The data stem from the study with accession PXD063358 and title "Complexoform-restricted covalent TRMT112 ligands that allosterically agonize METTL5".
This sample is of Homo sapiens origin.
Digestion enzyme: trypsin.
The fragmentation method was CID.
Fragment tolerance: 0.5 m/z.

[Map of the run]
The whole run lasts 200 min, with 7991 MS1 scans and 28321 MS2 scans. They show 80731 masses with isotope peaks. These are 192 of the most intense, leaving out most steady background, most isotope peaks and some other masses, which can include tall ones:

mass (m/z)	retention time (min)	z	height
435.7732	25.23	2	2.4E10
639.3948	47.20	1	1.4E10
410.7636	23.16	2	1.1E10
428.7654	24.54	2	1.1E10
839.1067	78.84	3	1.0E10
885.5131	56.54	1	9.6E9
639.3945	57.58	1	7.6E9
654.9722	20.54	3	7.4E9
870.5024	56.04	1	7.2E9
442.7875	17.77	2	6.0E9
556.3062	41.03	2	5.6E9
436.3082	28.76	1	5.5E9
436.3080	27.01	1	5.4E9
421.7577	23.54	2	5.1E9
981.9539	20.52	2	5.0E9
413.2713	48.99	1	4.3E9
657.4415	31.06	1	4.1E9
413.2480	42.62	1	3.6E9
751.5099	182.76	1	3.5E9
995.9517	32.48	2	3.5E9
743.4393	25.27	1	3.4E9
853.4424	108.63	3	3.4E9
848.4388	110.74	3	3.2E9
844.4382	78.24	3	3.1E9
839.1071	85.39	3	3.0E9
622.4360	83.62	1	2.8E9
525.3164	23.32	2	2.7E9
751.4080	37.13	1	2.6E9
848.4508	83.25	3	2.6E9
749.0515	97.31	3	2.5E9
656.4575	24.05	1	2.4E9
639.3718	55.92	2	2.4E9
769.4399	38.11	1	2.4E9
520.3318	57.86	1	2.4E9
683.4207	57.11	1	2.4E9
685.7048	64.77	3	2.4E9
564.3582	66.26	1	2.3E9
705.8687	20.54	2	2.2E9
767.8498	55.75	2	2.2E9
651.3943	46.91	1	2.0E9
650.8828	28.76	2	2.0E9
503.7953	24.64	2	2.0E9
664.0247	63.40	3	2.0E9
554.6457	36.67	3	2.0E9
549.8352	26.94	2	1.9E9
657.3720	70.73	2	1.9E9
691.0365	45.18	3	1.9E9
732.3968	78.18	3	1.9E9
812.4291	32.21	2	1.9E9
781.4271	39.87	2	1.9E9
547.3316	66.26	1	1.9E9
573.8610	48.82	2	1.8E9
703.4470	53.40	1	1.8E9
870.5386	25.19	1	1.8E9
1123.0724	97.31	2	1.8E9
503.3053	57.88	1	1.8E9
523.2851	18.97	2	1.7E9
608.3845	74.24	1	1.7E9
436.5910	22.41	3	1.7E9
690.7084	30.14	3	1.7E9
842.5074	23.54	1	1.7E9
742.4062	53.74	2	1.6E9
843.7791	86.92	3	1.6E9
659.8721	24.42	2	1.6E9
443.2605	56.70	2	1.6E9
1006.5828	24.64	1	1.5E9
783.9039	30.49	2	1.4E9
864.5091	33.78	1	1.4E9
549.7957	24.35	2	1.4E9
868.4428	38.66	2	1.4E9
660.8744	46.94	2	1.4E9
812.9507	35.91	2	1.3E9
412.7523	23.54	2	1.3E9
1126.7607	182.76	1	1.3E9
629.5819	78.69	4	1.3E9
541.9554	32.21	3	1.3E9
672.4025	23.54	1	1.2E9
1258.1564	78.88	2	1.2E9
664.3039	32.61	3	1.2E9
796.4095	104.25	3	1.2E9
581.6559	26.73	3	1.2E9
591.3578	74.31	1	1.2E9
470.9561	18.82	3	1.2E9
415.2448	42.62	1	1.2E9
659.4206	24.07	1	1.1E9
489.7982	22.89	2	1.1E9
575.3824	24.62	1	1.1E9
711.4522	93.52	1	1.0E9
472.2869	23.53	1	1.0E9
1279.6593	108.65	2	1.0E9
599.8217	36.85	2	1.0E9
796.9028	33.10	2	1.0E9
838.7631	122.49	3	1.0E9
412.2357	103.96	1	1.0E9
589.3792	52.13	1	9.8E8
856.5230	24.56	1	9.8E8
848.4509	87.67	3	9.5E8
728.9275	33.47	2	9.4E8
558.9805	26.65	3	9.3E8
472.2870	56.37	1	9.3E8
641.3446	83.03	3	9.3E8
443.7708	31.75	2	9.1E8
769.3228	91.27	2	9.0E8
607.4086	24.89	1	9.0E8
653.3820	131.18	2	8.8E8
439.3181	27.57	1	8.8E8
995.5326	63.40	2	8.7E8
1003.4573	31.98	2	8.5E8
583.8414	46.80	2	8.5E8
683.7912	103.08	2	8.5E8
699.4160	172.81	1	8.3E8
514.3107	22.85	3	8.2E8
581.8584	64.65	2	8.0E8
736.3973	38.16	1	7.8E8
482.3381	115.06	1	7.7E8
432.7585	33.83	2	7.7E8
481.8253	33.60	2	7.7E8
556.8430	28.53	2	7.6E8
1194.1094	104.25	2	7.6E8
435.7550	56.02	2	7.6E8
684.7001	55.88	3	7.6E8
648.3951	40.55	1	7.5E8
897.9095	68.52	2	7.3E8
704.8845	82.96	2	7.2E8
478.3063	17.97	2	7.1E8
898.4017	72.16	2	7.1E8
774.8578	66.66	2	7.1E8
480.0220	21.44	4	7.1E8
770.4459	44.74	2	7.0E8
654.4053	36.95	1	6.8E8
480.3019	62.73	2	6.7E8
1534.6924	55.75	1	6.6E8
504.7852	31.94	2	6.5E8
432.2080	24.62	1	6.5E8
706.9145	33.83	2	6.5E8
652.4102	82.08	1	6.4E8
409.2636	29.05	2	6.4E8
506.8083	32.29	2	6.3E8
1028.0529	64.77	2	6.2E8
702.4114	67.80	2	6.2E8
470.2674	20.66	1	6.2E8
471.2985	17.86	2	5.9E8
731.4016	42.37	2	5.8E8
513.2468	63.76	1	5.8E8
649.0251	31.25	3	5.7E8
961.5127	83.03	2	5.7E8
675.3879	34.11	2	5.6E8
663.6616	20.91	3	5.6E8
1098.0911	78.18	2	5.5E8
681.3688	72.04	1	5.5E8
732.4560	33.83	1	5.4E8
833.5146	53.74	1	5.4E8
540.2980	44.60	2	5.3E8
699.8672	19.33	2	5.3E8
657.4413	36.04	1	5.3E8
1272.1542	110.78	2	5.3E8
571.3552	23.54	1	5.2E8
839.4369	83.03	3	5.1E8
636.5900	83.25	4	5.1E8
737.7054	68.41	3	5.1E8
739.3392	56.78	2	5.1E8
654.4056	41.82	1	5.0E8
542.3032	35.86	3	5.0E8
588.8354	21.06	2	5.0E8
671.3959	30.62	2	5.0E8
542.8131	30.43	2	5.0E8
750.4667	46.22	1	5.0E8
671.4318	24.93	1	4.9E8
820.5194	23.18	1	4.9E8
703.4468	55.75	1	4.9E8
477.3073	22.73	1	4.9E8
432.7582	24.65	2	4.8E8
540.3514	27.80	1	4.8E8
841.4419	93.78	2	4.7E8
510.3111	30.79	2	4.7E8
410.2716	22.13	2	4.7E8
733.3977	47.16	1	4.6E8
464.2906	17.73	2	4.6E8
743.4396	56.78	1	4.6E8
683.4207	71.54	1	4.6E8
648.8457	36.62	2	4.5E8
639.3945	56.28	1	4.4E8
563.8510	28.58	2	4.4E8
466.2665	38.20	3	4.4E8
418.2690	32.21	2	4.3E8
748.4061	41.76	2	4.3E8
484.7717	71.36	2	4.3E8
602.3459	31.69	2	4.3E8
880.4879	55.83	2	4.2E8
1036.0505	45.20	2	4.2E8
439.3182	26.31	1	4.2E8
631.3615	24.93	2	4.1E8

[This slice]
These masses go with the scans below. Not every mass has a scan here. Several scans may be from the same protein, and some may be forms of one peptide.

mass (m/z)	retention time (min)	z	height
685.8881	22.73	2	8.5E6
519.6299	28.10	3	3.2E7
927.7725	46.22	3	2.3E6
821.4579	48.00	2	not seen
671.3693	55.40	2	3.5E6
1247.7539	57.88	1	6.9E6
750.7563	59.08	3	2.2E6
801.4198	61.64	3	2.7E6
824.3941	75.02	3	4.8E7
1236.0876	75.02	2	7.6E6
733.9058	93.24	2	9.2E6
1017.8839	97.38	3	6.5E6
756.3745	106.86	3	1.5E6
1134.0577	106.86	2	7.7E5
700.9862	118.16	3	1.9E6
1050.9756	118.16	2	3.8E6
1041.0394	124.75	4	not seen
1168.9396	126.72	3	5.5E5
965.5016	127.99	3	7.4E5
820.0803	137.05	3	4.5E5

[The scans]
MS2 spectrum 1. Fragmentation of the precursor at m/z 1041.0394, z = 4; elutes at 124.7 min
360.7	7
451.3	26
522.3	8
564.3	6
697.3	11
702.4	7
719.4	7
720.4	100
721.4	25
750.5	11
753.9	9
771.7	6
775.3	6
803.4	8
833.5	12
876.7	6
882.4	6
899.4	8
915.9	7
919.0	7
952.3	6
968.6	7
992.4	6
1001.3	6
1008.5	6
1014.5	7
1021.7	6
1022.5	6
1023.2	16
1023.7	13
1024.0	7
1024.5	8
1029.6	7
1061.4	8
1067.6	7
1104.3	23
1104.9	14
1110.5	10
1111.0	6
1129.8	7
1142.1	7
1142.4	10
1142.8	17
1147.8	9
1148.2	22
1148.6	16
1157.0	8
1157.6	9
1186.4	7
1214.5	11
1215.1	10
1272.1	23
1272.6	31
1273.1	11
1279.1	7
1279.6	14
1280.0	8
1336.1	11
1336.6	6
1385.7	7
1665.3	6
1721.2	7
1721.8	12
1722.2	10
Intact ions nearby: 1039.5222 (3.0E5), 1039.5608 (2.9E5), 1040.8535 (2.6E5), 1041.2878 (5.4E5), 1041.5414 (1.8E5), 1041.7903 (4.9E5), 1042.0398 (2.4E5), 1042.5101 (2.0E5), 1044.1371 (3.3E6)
Fragment annotation: 451.3 is y1 +K[TMTpro], 522.3 is y2 +A, 720.4 is y4 +PT, 360.7 is y4++, 833.5 is y5 +L, 753.9 is b11++, 803.4 is b12++ +V, 1157.6 is b15++ +FQK[TMTpro], 1214.5 is b16++ +D, 1272.6 is b17++ +D, 1721.8 is b25++, 702.4 is y4-H2O, 915.9 is y14-H2O++, 1148.2 is b15-H2O++, 697.3 is b10++ or y10++, 721.4 is y4 isotope
Best hit: [TMTpro]-ALDELM[Oxidation]DGDIIVFQK[TMTpro]DDPENDNSELPTAK[TMTpro] (prob. 90%)
Protein: Ubiquitin carboxyl-terminal hydrolase 7 (USP7, Q93009)

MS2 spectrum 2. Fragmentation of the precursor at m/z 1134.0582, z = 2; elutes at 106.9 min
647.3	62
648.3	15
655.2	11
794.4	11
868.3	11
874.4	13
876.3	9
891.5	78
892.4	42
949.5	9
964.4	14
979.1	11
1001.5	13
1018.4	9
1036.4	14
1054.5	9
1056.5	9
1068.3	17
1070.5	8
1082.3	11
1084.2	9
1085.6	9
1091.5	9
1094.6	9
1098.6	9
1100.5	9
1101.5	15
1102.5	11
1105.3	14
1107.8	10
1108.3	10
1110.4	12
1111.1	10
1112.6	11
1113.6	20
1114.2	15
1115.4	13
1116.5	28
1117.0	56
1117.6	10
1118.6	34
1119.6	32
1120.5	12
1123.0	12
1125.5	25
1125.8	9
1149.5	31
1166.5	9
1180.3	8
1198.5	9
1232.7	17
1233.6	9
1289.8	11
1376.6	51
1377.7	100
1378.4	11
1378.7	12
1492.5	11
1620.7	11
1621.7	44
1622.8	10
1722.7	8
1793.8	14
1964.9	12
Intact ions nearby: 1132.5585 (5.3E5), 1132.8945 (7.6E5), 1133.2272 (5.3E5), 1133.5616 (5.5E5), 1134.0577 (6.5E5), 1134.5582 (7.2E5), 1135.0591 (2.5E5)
Fragment annotation: 874.4 is y7, 1118.6 is y9 +PF, 1232.7 is y10 +N, 1376.6 is y12 +GS, 1620.7 is y14 +ED, 647.3 is b4, 891.5 is b6 +ED, 1149.5 is b9 +GSN, 1101.5 is y9-NH3, 648.3 is b4 isotope, 892.4 is b6 isotope, 1102.5 is y9-NH3 isotope, 1233.6 is y10 isotope
Best hit: [TMTpro]-GLGDEDGSNPFTQVLEER (prob. 90%)
Protein: NEDD4-binding protein 3 (N4BP3, O15049)

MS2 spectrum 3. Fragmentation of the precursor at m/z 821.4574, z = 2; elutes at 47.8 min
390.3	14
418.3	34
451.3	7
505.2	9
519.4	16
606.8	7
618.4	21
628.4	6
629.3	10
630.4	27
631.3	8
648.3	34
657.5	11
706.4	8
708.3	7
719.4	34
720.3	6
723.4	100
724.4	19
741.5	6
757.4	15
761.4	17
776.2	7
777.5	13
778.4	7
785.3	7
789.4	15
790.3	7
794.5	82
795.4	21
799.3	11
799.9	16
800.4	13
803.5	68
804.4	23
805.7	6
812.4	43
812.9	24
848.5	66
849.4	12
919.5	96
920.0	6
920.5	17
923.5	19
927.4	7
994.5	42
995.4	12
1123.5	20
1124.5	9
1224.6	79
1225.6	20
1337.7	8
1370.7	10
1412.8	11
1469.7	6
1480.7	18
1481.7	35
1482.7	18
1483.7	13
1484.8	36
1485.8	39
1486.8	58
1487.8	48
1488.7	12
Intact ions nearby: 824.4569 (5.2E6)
Fragment annotation: 723.4 is y7, 794.5 is y8 +A, 923.5 is y9 +E, 994.5 is y10 +A, 1123.5 is y11 +E, 1224.6 is y12 +T, 418.3 is b1 +[TMTpro]-L, 519.4 is b2 +T, 648.3 is b3 +E, 719.4 is b4 +A, 848.5 is b5 +E, 919.5 is b6 +A, 1370.7 is b11, 706.4 is y7-NH3, 777.5 is y8-NH3, 630.4 is b3-H2O, 390.3 is a1, 812.4 is parent-H2O++, 720.3 is b4 isotope, 724.4 is y7 isotope, 778.4 is y8-NH3 isotope, 795.4 is y8 isotope, 849.4 is b5 isotope, 995.4 is y10 isotope, 1124.5 is y11 isotope, 1225.6 is y12 isotope
Best hit: [TMTpro]-LTEAEAPPSVAPR (prob. 99%)
Protein: Protein Daple (CCDC88C, Q9P219)

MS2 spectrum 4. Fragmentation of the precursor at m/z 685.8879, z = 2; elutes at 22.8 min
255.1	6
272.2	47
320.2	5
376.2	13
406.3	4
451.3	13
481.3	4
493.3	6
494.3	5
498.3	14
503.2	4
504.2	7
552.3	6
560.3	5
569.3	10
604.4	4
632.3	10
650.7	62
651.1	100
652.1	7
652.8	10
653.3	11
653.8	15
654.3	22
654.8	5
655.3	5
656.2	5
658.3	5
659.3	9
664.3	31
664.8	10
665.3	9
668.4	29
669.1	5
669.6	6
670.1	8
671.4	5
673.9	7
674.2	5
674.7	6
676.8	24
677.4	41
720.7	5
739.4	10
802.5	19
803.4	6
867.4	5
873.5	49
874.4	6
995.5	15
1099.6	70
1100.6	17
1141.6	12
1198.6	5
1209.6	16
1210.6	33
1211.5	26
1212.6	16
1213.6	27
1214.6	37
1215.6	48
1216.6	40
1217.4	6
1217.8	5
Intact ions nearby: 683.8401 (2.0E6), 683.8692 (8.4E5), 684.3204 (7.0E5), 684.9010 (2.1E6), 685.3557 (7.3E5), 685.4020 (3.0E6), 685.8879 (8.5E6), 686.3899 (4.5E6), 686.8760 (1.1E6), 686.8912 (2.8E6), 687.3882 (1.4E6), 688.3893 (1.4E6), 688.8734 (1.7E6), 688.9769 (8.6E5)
Fragment annotation: 272.2 is y2 +PR, 498.3 is y4 +PE, 569.3 is y5 +A, 739.4 is y7 +GL, 867.4 is y8 +Q, 995.5 is y9 +Q, 376.2 is b1 +[TMTpro]-A, 504.2 is b2 +Q, 632.3 is b3 +Q, 802.5 is b5 +GL, 873.5 is b6 +A, 1099.6 is b8 +PE, 255.1 is y2-NH3, 481.3 is y4-NH3, 552.3 is y5-NH3, 671.4 is b4-H2O, 604.4 is a3, 676.8 is parent-H2O++, 803.4 is b5 isotope, 874.4 is b6 isotope, 1100.6 is b8 isotope
Best hit: [TMTpro]-AQQGLAPEPR (prob. 99%)
Protein: NEDD4-binding protein 3 (N4BP3, O15049)

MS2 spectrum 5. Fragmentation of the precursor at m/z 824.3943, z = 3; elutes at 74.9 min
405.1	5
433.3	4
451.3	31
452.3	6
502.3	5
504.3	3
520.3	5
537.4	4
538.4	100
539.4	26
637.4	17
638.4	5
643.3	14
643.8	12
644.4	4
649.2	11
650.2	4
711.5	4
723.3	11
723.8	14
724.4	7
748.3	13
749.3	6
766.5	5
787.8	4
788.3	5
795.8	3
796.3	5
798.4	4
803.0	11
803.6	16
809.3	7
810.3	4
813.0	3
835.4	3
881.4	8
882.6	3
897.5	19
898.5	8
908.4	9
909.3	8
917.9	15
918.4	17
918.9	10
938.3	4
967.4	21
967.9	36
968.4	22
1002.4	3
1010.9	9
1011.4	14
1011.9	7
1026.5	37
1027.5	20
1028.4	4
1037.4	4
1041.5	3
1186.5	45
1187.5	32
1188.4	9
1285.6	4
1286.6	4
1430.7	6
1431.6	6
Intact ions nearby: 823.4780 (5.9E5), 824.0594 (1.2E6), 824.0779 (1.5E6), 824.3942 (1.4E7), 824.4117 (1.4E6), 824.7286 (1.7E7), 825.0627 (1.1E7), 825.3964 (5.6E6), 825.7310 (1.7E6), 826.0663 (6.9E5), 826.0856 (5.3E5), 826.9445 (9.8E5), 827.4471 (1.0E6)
Fragment annotation: 451.3 is y1 +K[TMTpro], 538.4 is y2 +S, 637.4 is y3 +V, 766.5 is y4 +E, 1041.5 is y6 +C[Carbamidomethyl]D, 1285.6 is y8 +PF, 643.3 is y8++, 723.8 is y9++ +C[Carbamidomethyl], 787.8 is y10++ +E, 711.5 is b3 +[TMTpro]-QYD, 798.4 is b4 +S, 897.5 is b5 +V, 1026.5 is b6 +E, 1186.5 is b7 +C[Carbamidomethyl], 1430.7 is b9 +PF, 795.8 is b10++ +C[Carbamidomethyl], 917.9 is b12++ +DE, 967.9 is b13++ +V, 520.3 is y2-H2O, 1010.9 is b14++ or y14-H2O++, 452.3 is y1 isotope, 539.4 is y2 isotope, 638.4 is y3 isotope, 898.5 is b5 isotope, 1027.5 is b6 isotope, 1187.5 is b7 isotope, 1286.6 is y8 isotope, 1431.6 is b9 isotope
Best hit: [TMTpro]-QYDSVEC[Carbamidomethyl]PFC[Carbamidomethyl]DEVSK[TMTpro] (prob. 99%)
Protein: Cyclin-dependent kinase 9 (CDK9, P50750)

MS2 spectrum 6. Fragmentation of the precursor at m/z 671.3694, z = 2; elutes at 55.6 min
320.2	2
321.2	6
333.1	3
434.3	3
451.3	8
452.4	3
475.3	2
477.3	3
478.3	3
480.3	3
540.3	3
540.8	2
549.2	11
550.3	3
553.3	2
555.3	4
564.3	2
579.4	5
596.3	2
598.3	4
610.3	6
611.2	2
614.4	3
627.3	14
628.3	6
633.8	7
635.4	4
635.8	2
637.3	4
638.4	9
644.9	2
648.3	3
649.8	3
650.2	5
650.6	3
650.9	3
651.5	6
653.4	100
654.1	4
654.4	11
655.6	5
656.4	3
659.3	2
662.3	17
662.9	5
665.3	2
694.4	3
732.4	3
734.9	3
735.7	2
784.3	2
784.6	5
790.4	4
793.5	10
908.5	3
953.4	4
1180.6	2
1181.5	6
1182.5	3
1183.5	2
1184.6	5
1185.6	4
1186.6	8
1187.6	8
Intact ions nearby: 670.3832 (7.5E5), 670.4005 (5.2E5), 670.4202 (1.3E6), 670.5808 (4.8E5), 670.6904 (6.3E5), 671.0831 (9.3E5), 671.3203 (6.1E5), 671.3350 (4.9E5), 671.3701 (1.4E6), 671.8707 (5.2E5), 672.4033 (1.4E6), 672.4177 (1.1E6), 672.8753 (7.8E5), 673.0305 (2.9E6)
Fragment annotation: 694.4 is y6, 793.5 is y7 +V, 908.5 is y8 +D, 434.3 is b1 +[TMTpro]-E, 549.2 is b2 +D, 648.3 is b3 +V, 790.4 is b5 +AA, 953.4 is b6 +Y, 662.3 is parent-H2O++, 550.3 is b2 isotope
Best hit: [TMTpro]-EDVAAYITR (prob. 90%)
Protein: Alanine aminotransferase 2 (GPT2, Q8TD30)

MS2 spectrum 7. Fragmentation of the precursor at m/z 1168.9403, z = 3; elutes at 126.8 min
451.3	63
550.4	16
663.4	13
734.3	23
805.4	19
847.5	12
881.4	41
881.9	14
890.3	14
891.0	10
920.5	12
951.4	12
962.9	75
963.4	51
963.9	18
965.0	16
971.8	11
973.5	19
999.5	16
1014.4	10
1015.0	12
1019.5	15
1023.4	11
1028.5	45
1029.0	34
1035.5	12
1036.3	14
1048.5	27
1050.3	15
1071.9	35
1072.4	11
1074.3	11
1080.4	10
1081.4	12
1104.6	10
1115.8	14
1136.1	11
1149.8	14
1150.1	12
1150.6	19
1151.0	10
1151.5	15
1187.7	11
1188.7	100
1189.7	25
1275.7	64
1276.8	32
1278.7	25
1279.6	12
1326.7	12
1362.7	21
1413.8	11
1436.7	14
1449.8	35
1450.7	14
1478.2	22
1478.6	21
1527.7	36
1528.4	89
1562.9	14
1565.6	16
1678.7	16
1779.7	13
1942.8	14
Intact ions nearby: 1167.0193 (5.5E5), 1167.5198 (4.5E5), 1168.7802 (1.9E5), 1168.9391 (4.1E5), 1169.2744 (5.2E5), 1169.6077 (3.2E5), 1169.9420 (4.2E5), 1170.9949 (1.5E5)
Fragment annotation: 451.3 is y1 +K[TMTpro], 550.4 is y2 +V, 663.4 is y3 +L, 734.3 is y4 +A, 847.5 is y5 +I, 1188.7 is y8 +PDE, 1275.7 is y9 +S, 1362.7 is y10 +S, 1449.8 is y11 +S, 1562.9 is y12 +I, 1035.5 is y16++, 805.4 is b5, 920.5 is b6 +D, 1048.5 is b8 +GA, 1278.7 is b10 +TE, 1436.7 is b12 +SA, 1565.6 is b13 +E, 1678.7 is b14 +L, 1779.7 is b15 +T, 890.3 is b15++, 1942.8 is b16 +Y, 971.8 is b16++, 1028.5 is b17++ +I, 1071.9 is b18++ +S, 1115.8 is b19++ +S, 1478.2 is b26++, 1527.7 is b27++ +V, 881.4 is b15-H2O++, 962.9 is b16-H2O++, 1019.5 is b17-H2O++, 1150.1 is b20-H2O++, 1189.7 is y8 isotope, 1276.8 is y9 isotope, 1279.6 is b10 isotope, 1450.7 is y11 isotope
Best hit: [TMTpro]-TNDAVDGATESAELTYISSSPDEIALVK[TMTpro] (prob. 99%)
Protein: Phospholipid-transporting ATPase IG (ATP11C, Q8NB49)

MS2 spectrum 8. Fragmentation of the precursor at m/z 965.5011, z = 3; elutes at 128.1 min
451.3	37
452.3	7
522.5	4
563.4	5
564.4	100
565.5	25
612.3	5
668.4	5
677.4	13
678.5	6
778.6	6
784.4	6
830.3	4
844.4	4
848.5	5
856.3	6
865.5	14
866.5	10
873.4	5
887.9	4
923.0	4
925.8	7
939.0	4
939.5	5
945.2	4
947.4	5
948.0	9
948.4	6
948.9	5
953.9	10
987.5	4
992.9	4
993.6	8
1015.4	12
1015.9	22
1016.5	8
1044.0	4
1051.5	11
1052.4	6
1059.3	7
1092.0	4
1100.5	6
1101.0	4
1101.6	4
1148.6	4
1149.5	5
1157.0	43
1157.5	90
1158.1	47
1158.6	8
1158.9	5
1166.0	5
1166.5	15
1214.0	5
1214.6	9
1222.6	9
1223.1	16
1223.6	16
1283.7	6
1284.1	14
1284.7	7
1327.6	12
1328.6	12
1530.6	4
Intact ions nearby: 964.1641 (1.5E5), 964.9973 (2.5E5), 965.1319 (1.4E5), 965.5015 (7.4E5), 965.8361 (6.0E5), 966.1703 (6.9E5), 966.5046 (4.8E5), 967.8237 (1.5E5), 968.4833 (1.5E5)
Fragment annotation: 451.3 is y1 +K[TMTpro], 564.4 is y2 +L, 677.4 is y3 +I, 778.6 is y4 +T, 865.5 is y5 +S, 784.4 is y13++, 1284.1 is y22++, 612.3 is b7, 1051.5 is b11, 1214.6 is b12 +Y, 1327.6 is b13 +L, 1015.9 is b21++, 1166.5 is b24++ +STI, 1223.1 is b25++ +L, 1100.5 is b23-H2O++, 1157.5 is b24-H2O++, 452.3 is y1 isotope, 565.5 is y2 isotope, 678.5 is y3 isotope, 866.5 is y5 isotope, 1052.4 is b11 isotope
Best hit: DGGVPADPDNIYLTTGASDGISTILK[TMTpro] (prob. 90%)
Protein: Alanine aminotransferase 2 (GPT2, Q8TD30)

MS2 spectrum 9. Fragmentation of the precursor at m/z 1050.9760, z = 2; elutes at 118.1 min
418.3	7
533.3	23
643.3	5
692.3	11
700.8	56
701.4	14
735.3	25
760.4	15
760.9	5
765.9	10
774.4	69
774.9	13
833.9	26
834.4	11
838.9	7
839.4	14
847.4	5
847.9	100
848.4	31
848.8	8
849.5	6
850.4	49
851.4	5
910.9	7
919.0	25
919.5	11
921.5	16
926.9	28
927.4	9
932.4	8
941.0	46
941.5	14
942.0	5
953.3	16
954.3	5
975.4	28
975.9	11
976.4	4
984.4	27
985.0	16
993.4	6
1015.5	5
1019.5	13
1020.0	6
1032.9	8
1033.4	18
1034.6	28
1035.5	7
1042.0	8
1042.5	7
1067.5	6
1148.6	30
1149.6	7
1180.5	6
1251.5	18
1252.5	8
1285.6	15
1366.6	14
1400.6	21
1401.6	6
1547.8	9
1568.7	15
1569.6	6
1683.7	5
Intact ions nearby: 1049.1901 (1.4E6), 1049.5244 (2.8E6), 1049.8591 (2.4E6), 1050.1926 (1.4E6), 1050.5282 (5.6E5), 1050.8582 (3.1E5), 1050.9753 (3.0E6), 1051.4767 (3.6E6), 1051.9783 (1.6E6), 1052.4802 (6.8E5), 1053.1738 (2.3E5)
Fragment annotation: 701.4 is y5, 953.3 is y7 +HD, 1067.5 is y8 +N, 1180.5 is y9 +L, 1251.5 is y10 +A, 1366.6 is y11 +D, 1568.7 is y13 +SD, 1683.7 is y14 +D, 418.3 is b1 +[TMTpro]-I, 533.3 is b2 +D, 735.3 is b4 +SD, 850.4 is b5 +D, 921.5 is b6 +A, 1034.6 is b7 +L, 1148.6 is b8 +N, 1285.6 is b9 +H, 643.3 is b9++, 1400.6 is b10 +D, 700.8 is b10++, 1547.8 is b11 +F, 774.4 is b11++, 847.9 is b12++ +F, 941.0 is b13++ +W, 984.4 is b14++ +S, 1042.0 is parent-H2O++, 851.4 is b5 isotope, 954.3 is y7 isotope, 1035.5 is b7 isotope, 1149.6 is b8 isotope, 1252.5 is y10 isotope, 1401.6 is b10 isotope, 1569.6 is y13 isotope
Best hit: [TMTpro]-IDSDDALNHDFFWSD (prob. 99%)
Protein: Cyclin-dependent kinase 9 (CDK9, P50750)

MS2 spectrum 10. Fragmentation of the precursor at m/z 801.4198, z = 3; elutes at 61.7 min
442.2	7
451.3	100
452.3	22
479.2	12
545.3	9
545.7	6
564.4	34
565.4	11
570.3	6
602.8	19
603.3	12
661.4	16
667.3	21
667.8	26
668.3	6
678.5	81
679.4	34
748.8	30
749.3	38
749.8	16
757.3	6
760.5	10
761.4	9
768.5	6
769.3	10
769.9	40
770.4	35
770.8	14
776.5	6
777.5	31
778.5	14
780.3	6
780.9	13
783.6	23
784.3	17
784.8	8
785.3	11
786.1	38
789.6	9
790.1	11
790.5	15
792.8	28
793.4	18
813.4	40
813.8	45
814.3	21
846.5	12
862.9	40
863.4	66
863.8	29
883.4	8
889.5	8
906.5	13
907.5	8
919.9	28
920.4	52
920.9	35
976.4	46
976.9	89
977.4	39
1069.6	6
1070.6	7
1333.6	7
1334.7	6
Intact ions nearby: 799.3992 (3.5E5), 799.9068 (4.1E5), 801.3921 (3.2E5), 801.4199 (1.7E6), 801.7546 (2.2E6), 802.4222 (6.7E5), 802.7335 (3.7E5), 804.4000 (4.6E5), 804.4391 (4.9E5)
Fragment annotation: 451.3 is y1 +K[TMTpro], 564.4 is y2 +L, 678.5 is y3 +N, 777.5 is y4 +V, 906.5 is y5 +E, 1069.6 is y6 +Y, 442.2 is b1 +[TMTpro]-H, 570.3 is b2 +Q, 846.5 is b4 +YI, 545.3 is b6++ +NE, 602.8 is b7++ +D, 1333.6 is b8 +E, 667.3 is b8++, 749.3 is b9++ +Y, 813.8 is b10++ +E, 863.4 is b11++ +V, 920.4 is b12++ +N, 976.9 is b13++ +L, 661.4 is y3-NH3, 760.5 is y4-NH3, 889.5 is y5-NH3, 452.3 is y1 isotope, 565.4 is y2 isotope, 679.4 is y3 isotope, 778.5 is y4 isotope, 907.5 is y5 isotope, 1334.7 is b8 isotope
Best hit: [TMTpro]-HQYINEDEYEVNLK[TMTpro] (prob. 99%)
Protein: Ubiquitin carboxyl-terminal hydrolase 7 (USP7, Q93009)

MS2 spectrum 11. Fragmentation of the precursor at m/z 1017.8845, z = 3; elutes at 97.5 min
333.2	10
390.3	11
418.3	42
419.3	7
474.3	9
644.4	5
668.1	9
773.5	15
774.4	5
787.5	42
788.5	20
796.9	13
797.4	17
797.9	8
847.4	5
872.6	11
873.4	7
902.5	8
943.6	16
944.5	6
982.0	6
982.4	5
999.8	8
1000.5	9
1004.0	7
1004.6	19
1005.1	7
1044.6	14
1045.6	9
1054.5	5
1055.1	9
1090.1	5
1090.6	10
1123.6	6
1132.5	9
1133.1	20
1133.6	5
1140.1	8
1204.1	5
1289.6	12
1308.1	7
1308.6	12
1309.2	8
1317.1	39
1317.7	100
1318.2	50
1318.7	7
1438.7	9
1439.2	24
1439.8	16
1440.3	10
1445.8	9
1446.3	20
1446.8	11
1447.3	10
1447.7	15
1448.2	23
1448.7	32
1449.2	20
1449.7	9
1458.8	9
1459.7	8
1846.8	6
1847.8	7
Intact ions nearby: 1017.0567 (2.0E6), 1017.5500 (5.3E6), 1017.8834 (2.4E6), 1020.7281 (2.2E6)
Fragment annotation: 474.3 is y4, 787.5 is y7 +SLI, 902.5 is y8 +D, 668.1 is y9++ +K[TMTpro], 796.9 is y11++ +EE, 1004.0 is y15++, 1054.5 is y16++ +T, 1090.1 is y17++ +A, 1140.1 is y18++ +V, 1204.1 is y19++ +E, 1317.7 is y21++ +PE, 418.3 is b1 +[TMTpro]-L, 644.4 is b3 +PE, 773.5 is b4 +E, 872.6 is b5 +V, 943.6 is b6 +A, 1044.6 is b7 +T, 1458.8 is b11, 1133.1 is b15++, 1289.6 is b18++ +SLI, 1439.2 is b21++ +AID, 1445.8 is y10-H2O, 1446.8 is y10-NH3, 1308.1 is y21-H2O++, 390.3 is a1, 419.3 is b1 isotope, 774.4 is b4 isotope, 788.5 is y7 isotope, 873.4 is b5 isotope, 944.5 is b6 isotope, 1045.6 is b7 isotope, 1459.7 is b11 isotope
Best hit: [TMTpro]-LPEEVATPTTDEEK[TMTpro]DSLIAIDR as its M+1 isotope (prob. 99%)
Protein: DNA-directed RNA polymerase I subunit RPA1 (POLR1A, O95602)

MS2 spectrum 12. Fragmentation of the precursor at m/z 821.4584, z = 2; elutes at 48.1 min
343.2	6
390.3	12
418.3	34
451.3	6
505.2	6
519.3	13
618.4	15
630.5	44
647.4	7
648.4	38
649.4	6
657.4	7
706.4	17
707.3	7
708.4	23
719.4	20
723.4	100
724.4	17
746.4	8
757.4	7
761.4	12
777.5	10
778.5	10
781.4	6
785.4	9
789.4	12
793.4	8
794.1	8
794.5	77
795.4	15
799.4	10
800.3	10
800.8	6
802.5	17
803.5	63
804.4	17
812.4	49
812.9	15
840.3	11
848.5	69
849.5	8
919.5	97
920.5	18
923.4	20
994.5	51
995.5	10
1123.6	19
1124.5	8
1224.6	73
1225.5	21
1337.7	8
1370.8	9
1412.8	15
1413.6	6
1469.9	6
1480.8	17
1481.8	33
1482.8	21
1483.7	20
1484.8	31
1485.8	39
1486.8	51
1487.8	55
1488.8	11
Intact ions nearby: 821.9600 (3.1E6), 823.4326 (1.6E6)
Same precursor as scan 3 and at about the same time. Recurring here: that scan's b6, b11, y7, y8, y9, y10, y11 and y12.
Fragment annotation: 343.2 is y3 +APR, 723.4 is y7, 794.5 is y8 +A, 923.4 is y9 +E, 994.5 is y10 +A, 1123.6 is y11 +E, 1224.6 is y12 +T, 418.3 is b1 +[TMTpro]-L, 519.3 is b2 +T, 648.4 is b3 +E, 719.4 is b4 +A, 848.5 is b5 +E, 919.5 is b6 +A, 1370.8 is b11, 706.4 is y7-NH3, 777.5 is y8-NH3, 630.5 is b3-H2O, 390.3 is a1, 812.4 is parent-H2O++, 649.4 is b3 isotope, 707.3 is y7-NH3 isotope, 724.4 is y7 isotope, 795.4 is y8 isotope, 849.5 is b5 isotope, 920.5 is b6 isotope, 995.5 is y10 isotope, 1124.5 is y11 isotope, 1225.5 is y12 isotope
Best hit: [TMTpro]-LTEAEAPPSVAPR (prob. 99%)
Protein: Protein Daple (CCDC88C, Q9P219)

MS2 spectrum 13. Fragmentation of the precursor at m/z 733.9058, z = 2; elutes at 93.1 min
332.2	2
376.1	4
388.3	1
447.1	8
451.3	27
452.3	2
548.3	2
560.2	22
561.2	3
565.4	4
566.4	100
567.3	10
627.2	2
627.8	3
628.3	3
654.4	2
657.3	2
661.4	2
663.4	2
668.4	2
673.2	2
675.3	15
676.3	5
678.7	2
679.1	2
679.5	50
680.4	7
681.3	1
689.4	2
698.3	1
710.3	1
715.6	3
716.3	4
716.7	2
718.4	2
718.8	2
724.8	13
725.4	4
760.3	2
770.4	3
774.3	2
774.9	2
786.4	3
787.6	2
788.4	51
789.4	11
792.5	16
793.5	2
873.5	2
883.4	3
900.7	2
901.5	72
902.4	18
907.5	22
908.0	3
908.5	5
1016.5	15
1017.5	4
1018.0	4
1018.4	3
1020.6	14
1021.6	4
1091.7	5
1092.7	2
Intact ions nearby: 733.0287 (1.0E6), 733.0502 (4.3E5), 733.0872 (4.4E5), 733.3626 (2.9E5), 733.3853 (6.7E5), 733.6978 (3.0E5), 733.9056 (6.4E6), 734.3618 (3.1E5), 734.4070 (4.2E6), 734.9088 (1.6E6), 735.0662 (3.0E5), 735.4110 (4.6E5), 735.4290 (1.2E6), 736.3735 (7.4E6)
Fragment annotation: 451.3 is y1 +K[TMTpro], 566.4 is y2 +D, 679.5 is y3 +I, 792.5 is y4 +L, 907.5 is y5 +D, 1020.6 is y6 +L, 1091.7 is y7 +A, 627.8 is y8++ +Y, 376.1 is b3 +DPY, 447.1 is b4 +A, 560.2 is b5 +L, 675.3 is b6 +D, 788.4 is b7 +L, 901.5 is b8 +I, 1016.5 is b9 +D, 770.4 is b7-H2O, 883.4 is b8-H2O, 724.8 is parent-H2O++, 452.3 is y1 isotope, 561.2 is b5 isotope, 567.3 is y2 isotope, 680.4 is y3 isotope, 789.4 is b7 isotope, 793.5 is y4 isotope, 902.4 is b8 isotope, 1017.5 is b9 isotope, 1021.6 is y6 isotope, 1092.7 is y7 isotope
Best hit: DPYALDLIDK[TMTpro] (prob. 99%)
Protein: Cyclin-dependent kinase 9 (CDK9, P50750)

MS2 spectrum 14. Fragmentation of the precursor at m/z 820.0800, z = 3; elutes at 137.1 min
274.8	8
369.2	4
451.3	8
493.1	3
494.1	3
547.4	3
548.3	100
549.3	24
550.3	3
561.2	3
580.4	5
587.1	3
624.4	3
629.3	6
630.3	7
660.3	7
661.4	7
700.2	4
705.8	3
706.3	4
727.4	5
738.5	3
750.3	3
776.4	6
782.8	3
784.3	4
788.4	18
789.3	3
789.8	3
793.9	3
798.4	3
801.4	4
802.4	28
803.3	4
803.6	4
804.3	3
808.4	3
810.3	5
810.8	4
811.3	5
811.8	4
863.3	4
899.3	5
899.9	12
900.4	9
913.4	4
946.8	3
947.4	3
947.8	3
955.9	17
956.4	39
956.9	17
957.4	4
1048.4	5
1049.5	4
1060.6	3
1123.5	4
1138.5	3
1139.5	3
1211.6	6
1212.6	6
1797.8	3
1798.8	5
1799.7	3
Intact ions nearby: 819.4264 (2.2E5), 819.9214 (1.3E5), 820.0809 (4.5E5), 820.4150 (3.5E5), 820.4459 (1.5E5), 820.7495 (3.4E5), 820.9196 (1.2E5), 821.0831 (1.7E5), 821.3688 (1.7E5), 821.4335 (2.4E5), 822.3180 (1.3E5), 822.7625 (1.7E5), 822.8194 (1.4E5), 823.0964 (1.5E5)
Fragment annotation: 451.3 is y1 +K[TMTpro], 548.3 is y2 +P, 274.8 is y2++, 661.4 is y3 +I, 776.4 is y4 +D, 624.4 is y9++, 705.8 is y10++ +Y, 1798.8 is y13 +QFL, 900.4 is y13++, 561.2 is b6, 660.3 is b7 +V, 788.4 is b8 +Q, 1048.4 is b10 +FL, 1211.6 is b11 +Y, 1797.8 is b17, 899.3 is b17++, 956.4 is b18++ +I, 549.3 is y2 isotope, 789.3 is b8 isotope, 1049.5 is b10 isotope, 1799.7 is y13 isotope
Best hit: DSDGSVVQFLYGEDGLDIPK[TMTpro] (prob. 99%)
Protein: DNA-directed RNA polymerase I subunit RPA1 (POLR1A, O95602)

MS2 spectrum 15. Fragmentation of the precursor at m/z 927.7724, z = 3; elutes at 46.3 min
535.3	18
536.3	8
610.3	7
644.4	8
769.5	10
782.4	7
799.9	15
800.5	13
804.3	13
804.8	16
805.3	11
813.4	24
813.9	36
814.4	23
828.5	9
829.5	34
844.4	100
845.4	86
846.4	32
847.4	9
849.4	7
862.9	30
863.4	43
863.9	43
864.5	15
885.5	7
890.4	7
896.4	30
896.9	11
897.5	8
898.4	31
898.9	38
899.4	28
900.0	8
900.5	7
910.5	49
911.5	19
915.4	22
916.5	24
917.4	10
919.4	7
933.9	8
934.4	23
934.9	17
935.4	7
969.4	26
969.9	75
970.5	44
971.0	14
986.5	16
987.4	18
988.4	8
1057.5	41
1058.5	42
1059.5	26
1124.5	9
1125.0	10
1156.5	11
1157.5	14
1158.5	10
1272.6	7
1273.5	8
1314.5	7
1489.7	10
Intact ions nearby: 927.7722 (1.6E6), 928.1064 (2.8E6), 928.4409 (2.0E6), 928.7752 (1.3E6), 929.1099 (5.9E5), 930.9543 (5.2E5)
Fragment annotation: 535.3 is y4, 844.4 is y7 +PPD, 915.4 is y8 +A, 986.5 is y9 +A, 1057.5 is y10 +A, 1156.5 is y11 +V, 610.3 is b3 +[TMTpro]-AFS, 782.4 is b5 +TA, 1157.5 is b10, 1272.6 is b11 +D, 813.9 is b14++ +ESH, 863.4 is b15++ +V, 898.9 is b16++ +A, 934.4 is b17++ +A, 969.9 is b18++ +A, 1124.5 is b21++ +PPD, 919.4 is y18-H2O++, 536.3 is y4 isotope, 1158.5 is b10 isotope
Best hit: [TMTpro]-AFSTAGSSGSDESHVAAAPPDIC[Carbamidomethyl]SR (prob. 90%)
Protein: Cobalamin trafficking protein CblD (MMADHC, Q9H3L0)

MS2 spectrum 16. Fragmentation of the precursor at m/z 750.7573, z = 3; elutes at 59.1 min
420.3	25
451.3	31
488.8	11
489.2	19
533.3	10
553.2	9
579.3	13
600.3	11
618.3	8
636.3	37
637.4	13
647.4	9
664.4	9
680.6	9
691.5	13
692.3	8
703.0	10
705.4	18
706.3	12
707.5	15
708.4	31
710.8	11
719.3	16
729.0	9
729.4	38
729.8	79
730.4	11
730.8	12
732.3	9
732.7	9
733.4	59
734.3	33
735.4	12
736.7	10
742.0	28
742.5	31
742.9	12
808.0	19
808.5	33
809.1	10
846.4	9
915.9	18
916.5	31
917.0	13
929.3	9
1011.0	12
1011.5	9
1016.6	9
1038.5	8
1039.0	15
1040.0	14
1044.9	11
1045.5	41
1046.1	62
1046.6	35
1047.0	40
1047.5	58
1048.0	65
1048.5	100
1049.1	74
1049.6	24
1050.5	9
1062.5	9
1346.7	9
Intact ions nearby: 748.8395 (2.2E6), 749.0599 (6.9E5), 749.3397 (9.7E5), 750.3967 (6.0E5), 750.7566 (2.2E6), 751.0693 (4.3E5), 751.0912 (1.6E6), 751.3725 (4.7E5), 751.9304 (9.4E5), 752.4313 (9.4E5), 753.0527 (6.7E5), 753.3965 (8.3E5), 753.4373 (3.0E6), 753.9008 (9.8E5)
Fragment annotation: 664.4 is y3 +GK[TMTpro]R, 553.2 is y7++, 703.0 is y10++ +GIE, 808.0 is y12++ +PL, 915.9 is y14++ +SE, 420.3 is b1 +[TMTpro]-D, 636.3 is b3 +SE, 733.4 is b4 +P, 846.4 is b5 +L, 1016.6 is b7 +GI, 1039.0 is b14++, 647.4 is y3-NH3, 705.4 is a4, 489.2 is b2-H2O or y6++, 618.3 is b3-H2O or y8++, 637.4 is b3 isotope, 734.3 is b4 isotope
Best hit: [TMTpro]-DSEPLGIEEAQIGK[TMTpro]R (prob. 90%)
Protein: DNA-directed RNA polymerase I subunit RPA1 (POLR1A, O95602)

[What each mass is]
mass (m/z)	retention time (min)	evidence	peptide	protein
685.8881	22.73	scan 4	[TMTpro]-AQQGLAPEPR	N4BP3
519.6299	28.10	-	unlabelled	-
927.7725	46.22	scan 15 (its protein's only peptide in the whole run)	[TMTpro]-AFSTAGSSGSDESHVAAAPPDIC[Carbamidomethyl]SR	MMADHC (rests on one peptide)
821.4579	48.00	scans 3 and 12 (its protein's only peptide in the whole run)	[TMTpro]-LTEAEAPPSVAPR	CCDC88C (rests on one peptide)
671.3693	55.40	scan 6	[TMTpro]-EDVAAYITR	GPT2
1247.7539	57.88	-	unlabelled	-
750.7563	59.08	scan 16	[TMTpro]-DSEPLGIEEAQIGK[TMTpro]R	POLR1A
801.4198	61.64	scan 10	[TMTpro]-HQYINEDEYEVNLK[TMTpro]	USP7
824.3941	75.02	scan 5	[TMTpro]-QYDSVEC[Carbamidomethyl]PFC[Carbamidomethyl]DEVSK[TMTpro]	CDK9
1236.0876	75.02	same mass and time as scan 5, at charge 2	[TMTpro]-QYDSVEC[Carbamidomethyl]PFC[Carbamidomethyl]DEVSK[TMTpro]	CDK9
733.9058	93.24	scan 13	DPYALDLIDK[TMTpro]	CDK9
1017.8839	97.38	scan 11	[TMTpro]-LPEEVATPTTDEEK[TMTpro]DSLIAIDR as its M+1 isotope	POLR1A
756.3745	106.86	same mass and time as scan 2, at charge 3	[TMTpro]-GLGDEDGSNPFTQVLEER	N4BP3
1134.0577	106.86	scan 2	[TMTpro]-GLGDEDGSNPFTQVLEER	N4BP3
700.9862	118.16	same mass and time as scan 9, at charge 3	[TMTpro]-IDSDDALNHDFFWSD	CDK9
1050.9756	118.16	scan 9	[TMTpro]-IDSDDALNHDFFWSD	CDK9
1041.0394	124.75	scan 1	[TMTpro]-ALDELM[Oxidation]DGDIIVFQK[TMTpro]DDPENDNSELPTAK[TMTpro]	USP7
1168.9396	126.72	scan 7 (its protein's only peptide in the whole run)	[TMTpro]-TNDAVDGATESAELTYISSSPDEIALVK[TMTpro]	ATP11C (rests on one peptide)
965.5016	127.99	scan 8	DGGVPADPDNIYLTTGASDGISTILK[TMTpro]	GPT2
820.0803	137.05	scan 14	DSDGSVVQFLYGEDGLDIPK[TMTpro]	POLR1A

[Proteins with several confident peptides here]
- Scans 1 and 10: 2 peptides of Ubiquitin carboxyl-terminal hydrolase 7 (USP7, Q93009). These scans cover residues 756-784 and 1048-1061 of its 1102 residues.
- Scans 2 and 4: 2 peptides of NEDD4-binding protein 3 (N4BP3, O15049). These scans cover residues 272-289 and 339-348 of its 544 residues.
- Scans 5, 9 and 13: 3 peptides of Cyclin-dependent kinase 9 (CDK9, P50750). These scans cover residues 4-18, 285-294 and 304-318 of its 372 residues.
- Scans 6 and 8: 2 peptides of Alanine aminotransferase 2 (GPT2, Q8TD30). These scans cover residues 161-169 and 171-196 of its 523 residues.
- Scans 11, 14 and 16: 3 peptides of DNA-directed RNA polymerase I subunit RPA1 (POLR1A, O95602). These scans cover residues 239-253, 351-372 and 1009-1028 of its 1720 residues.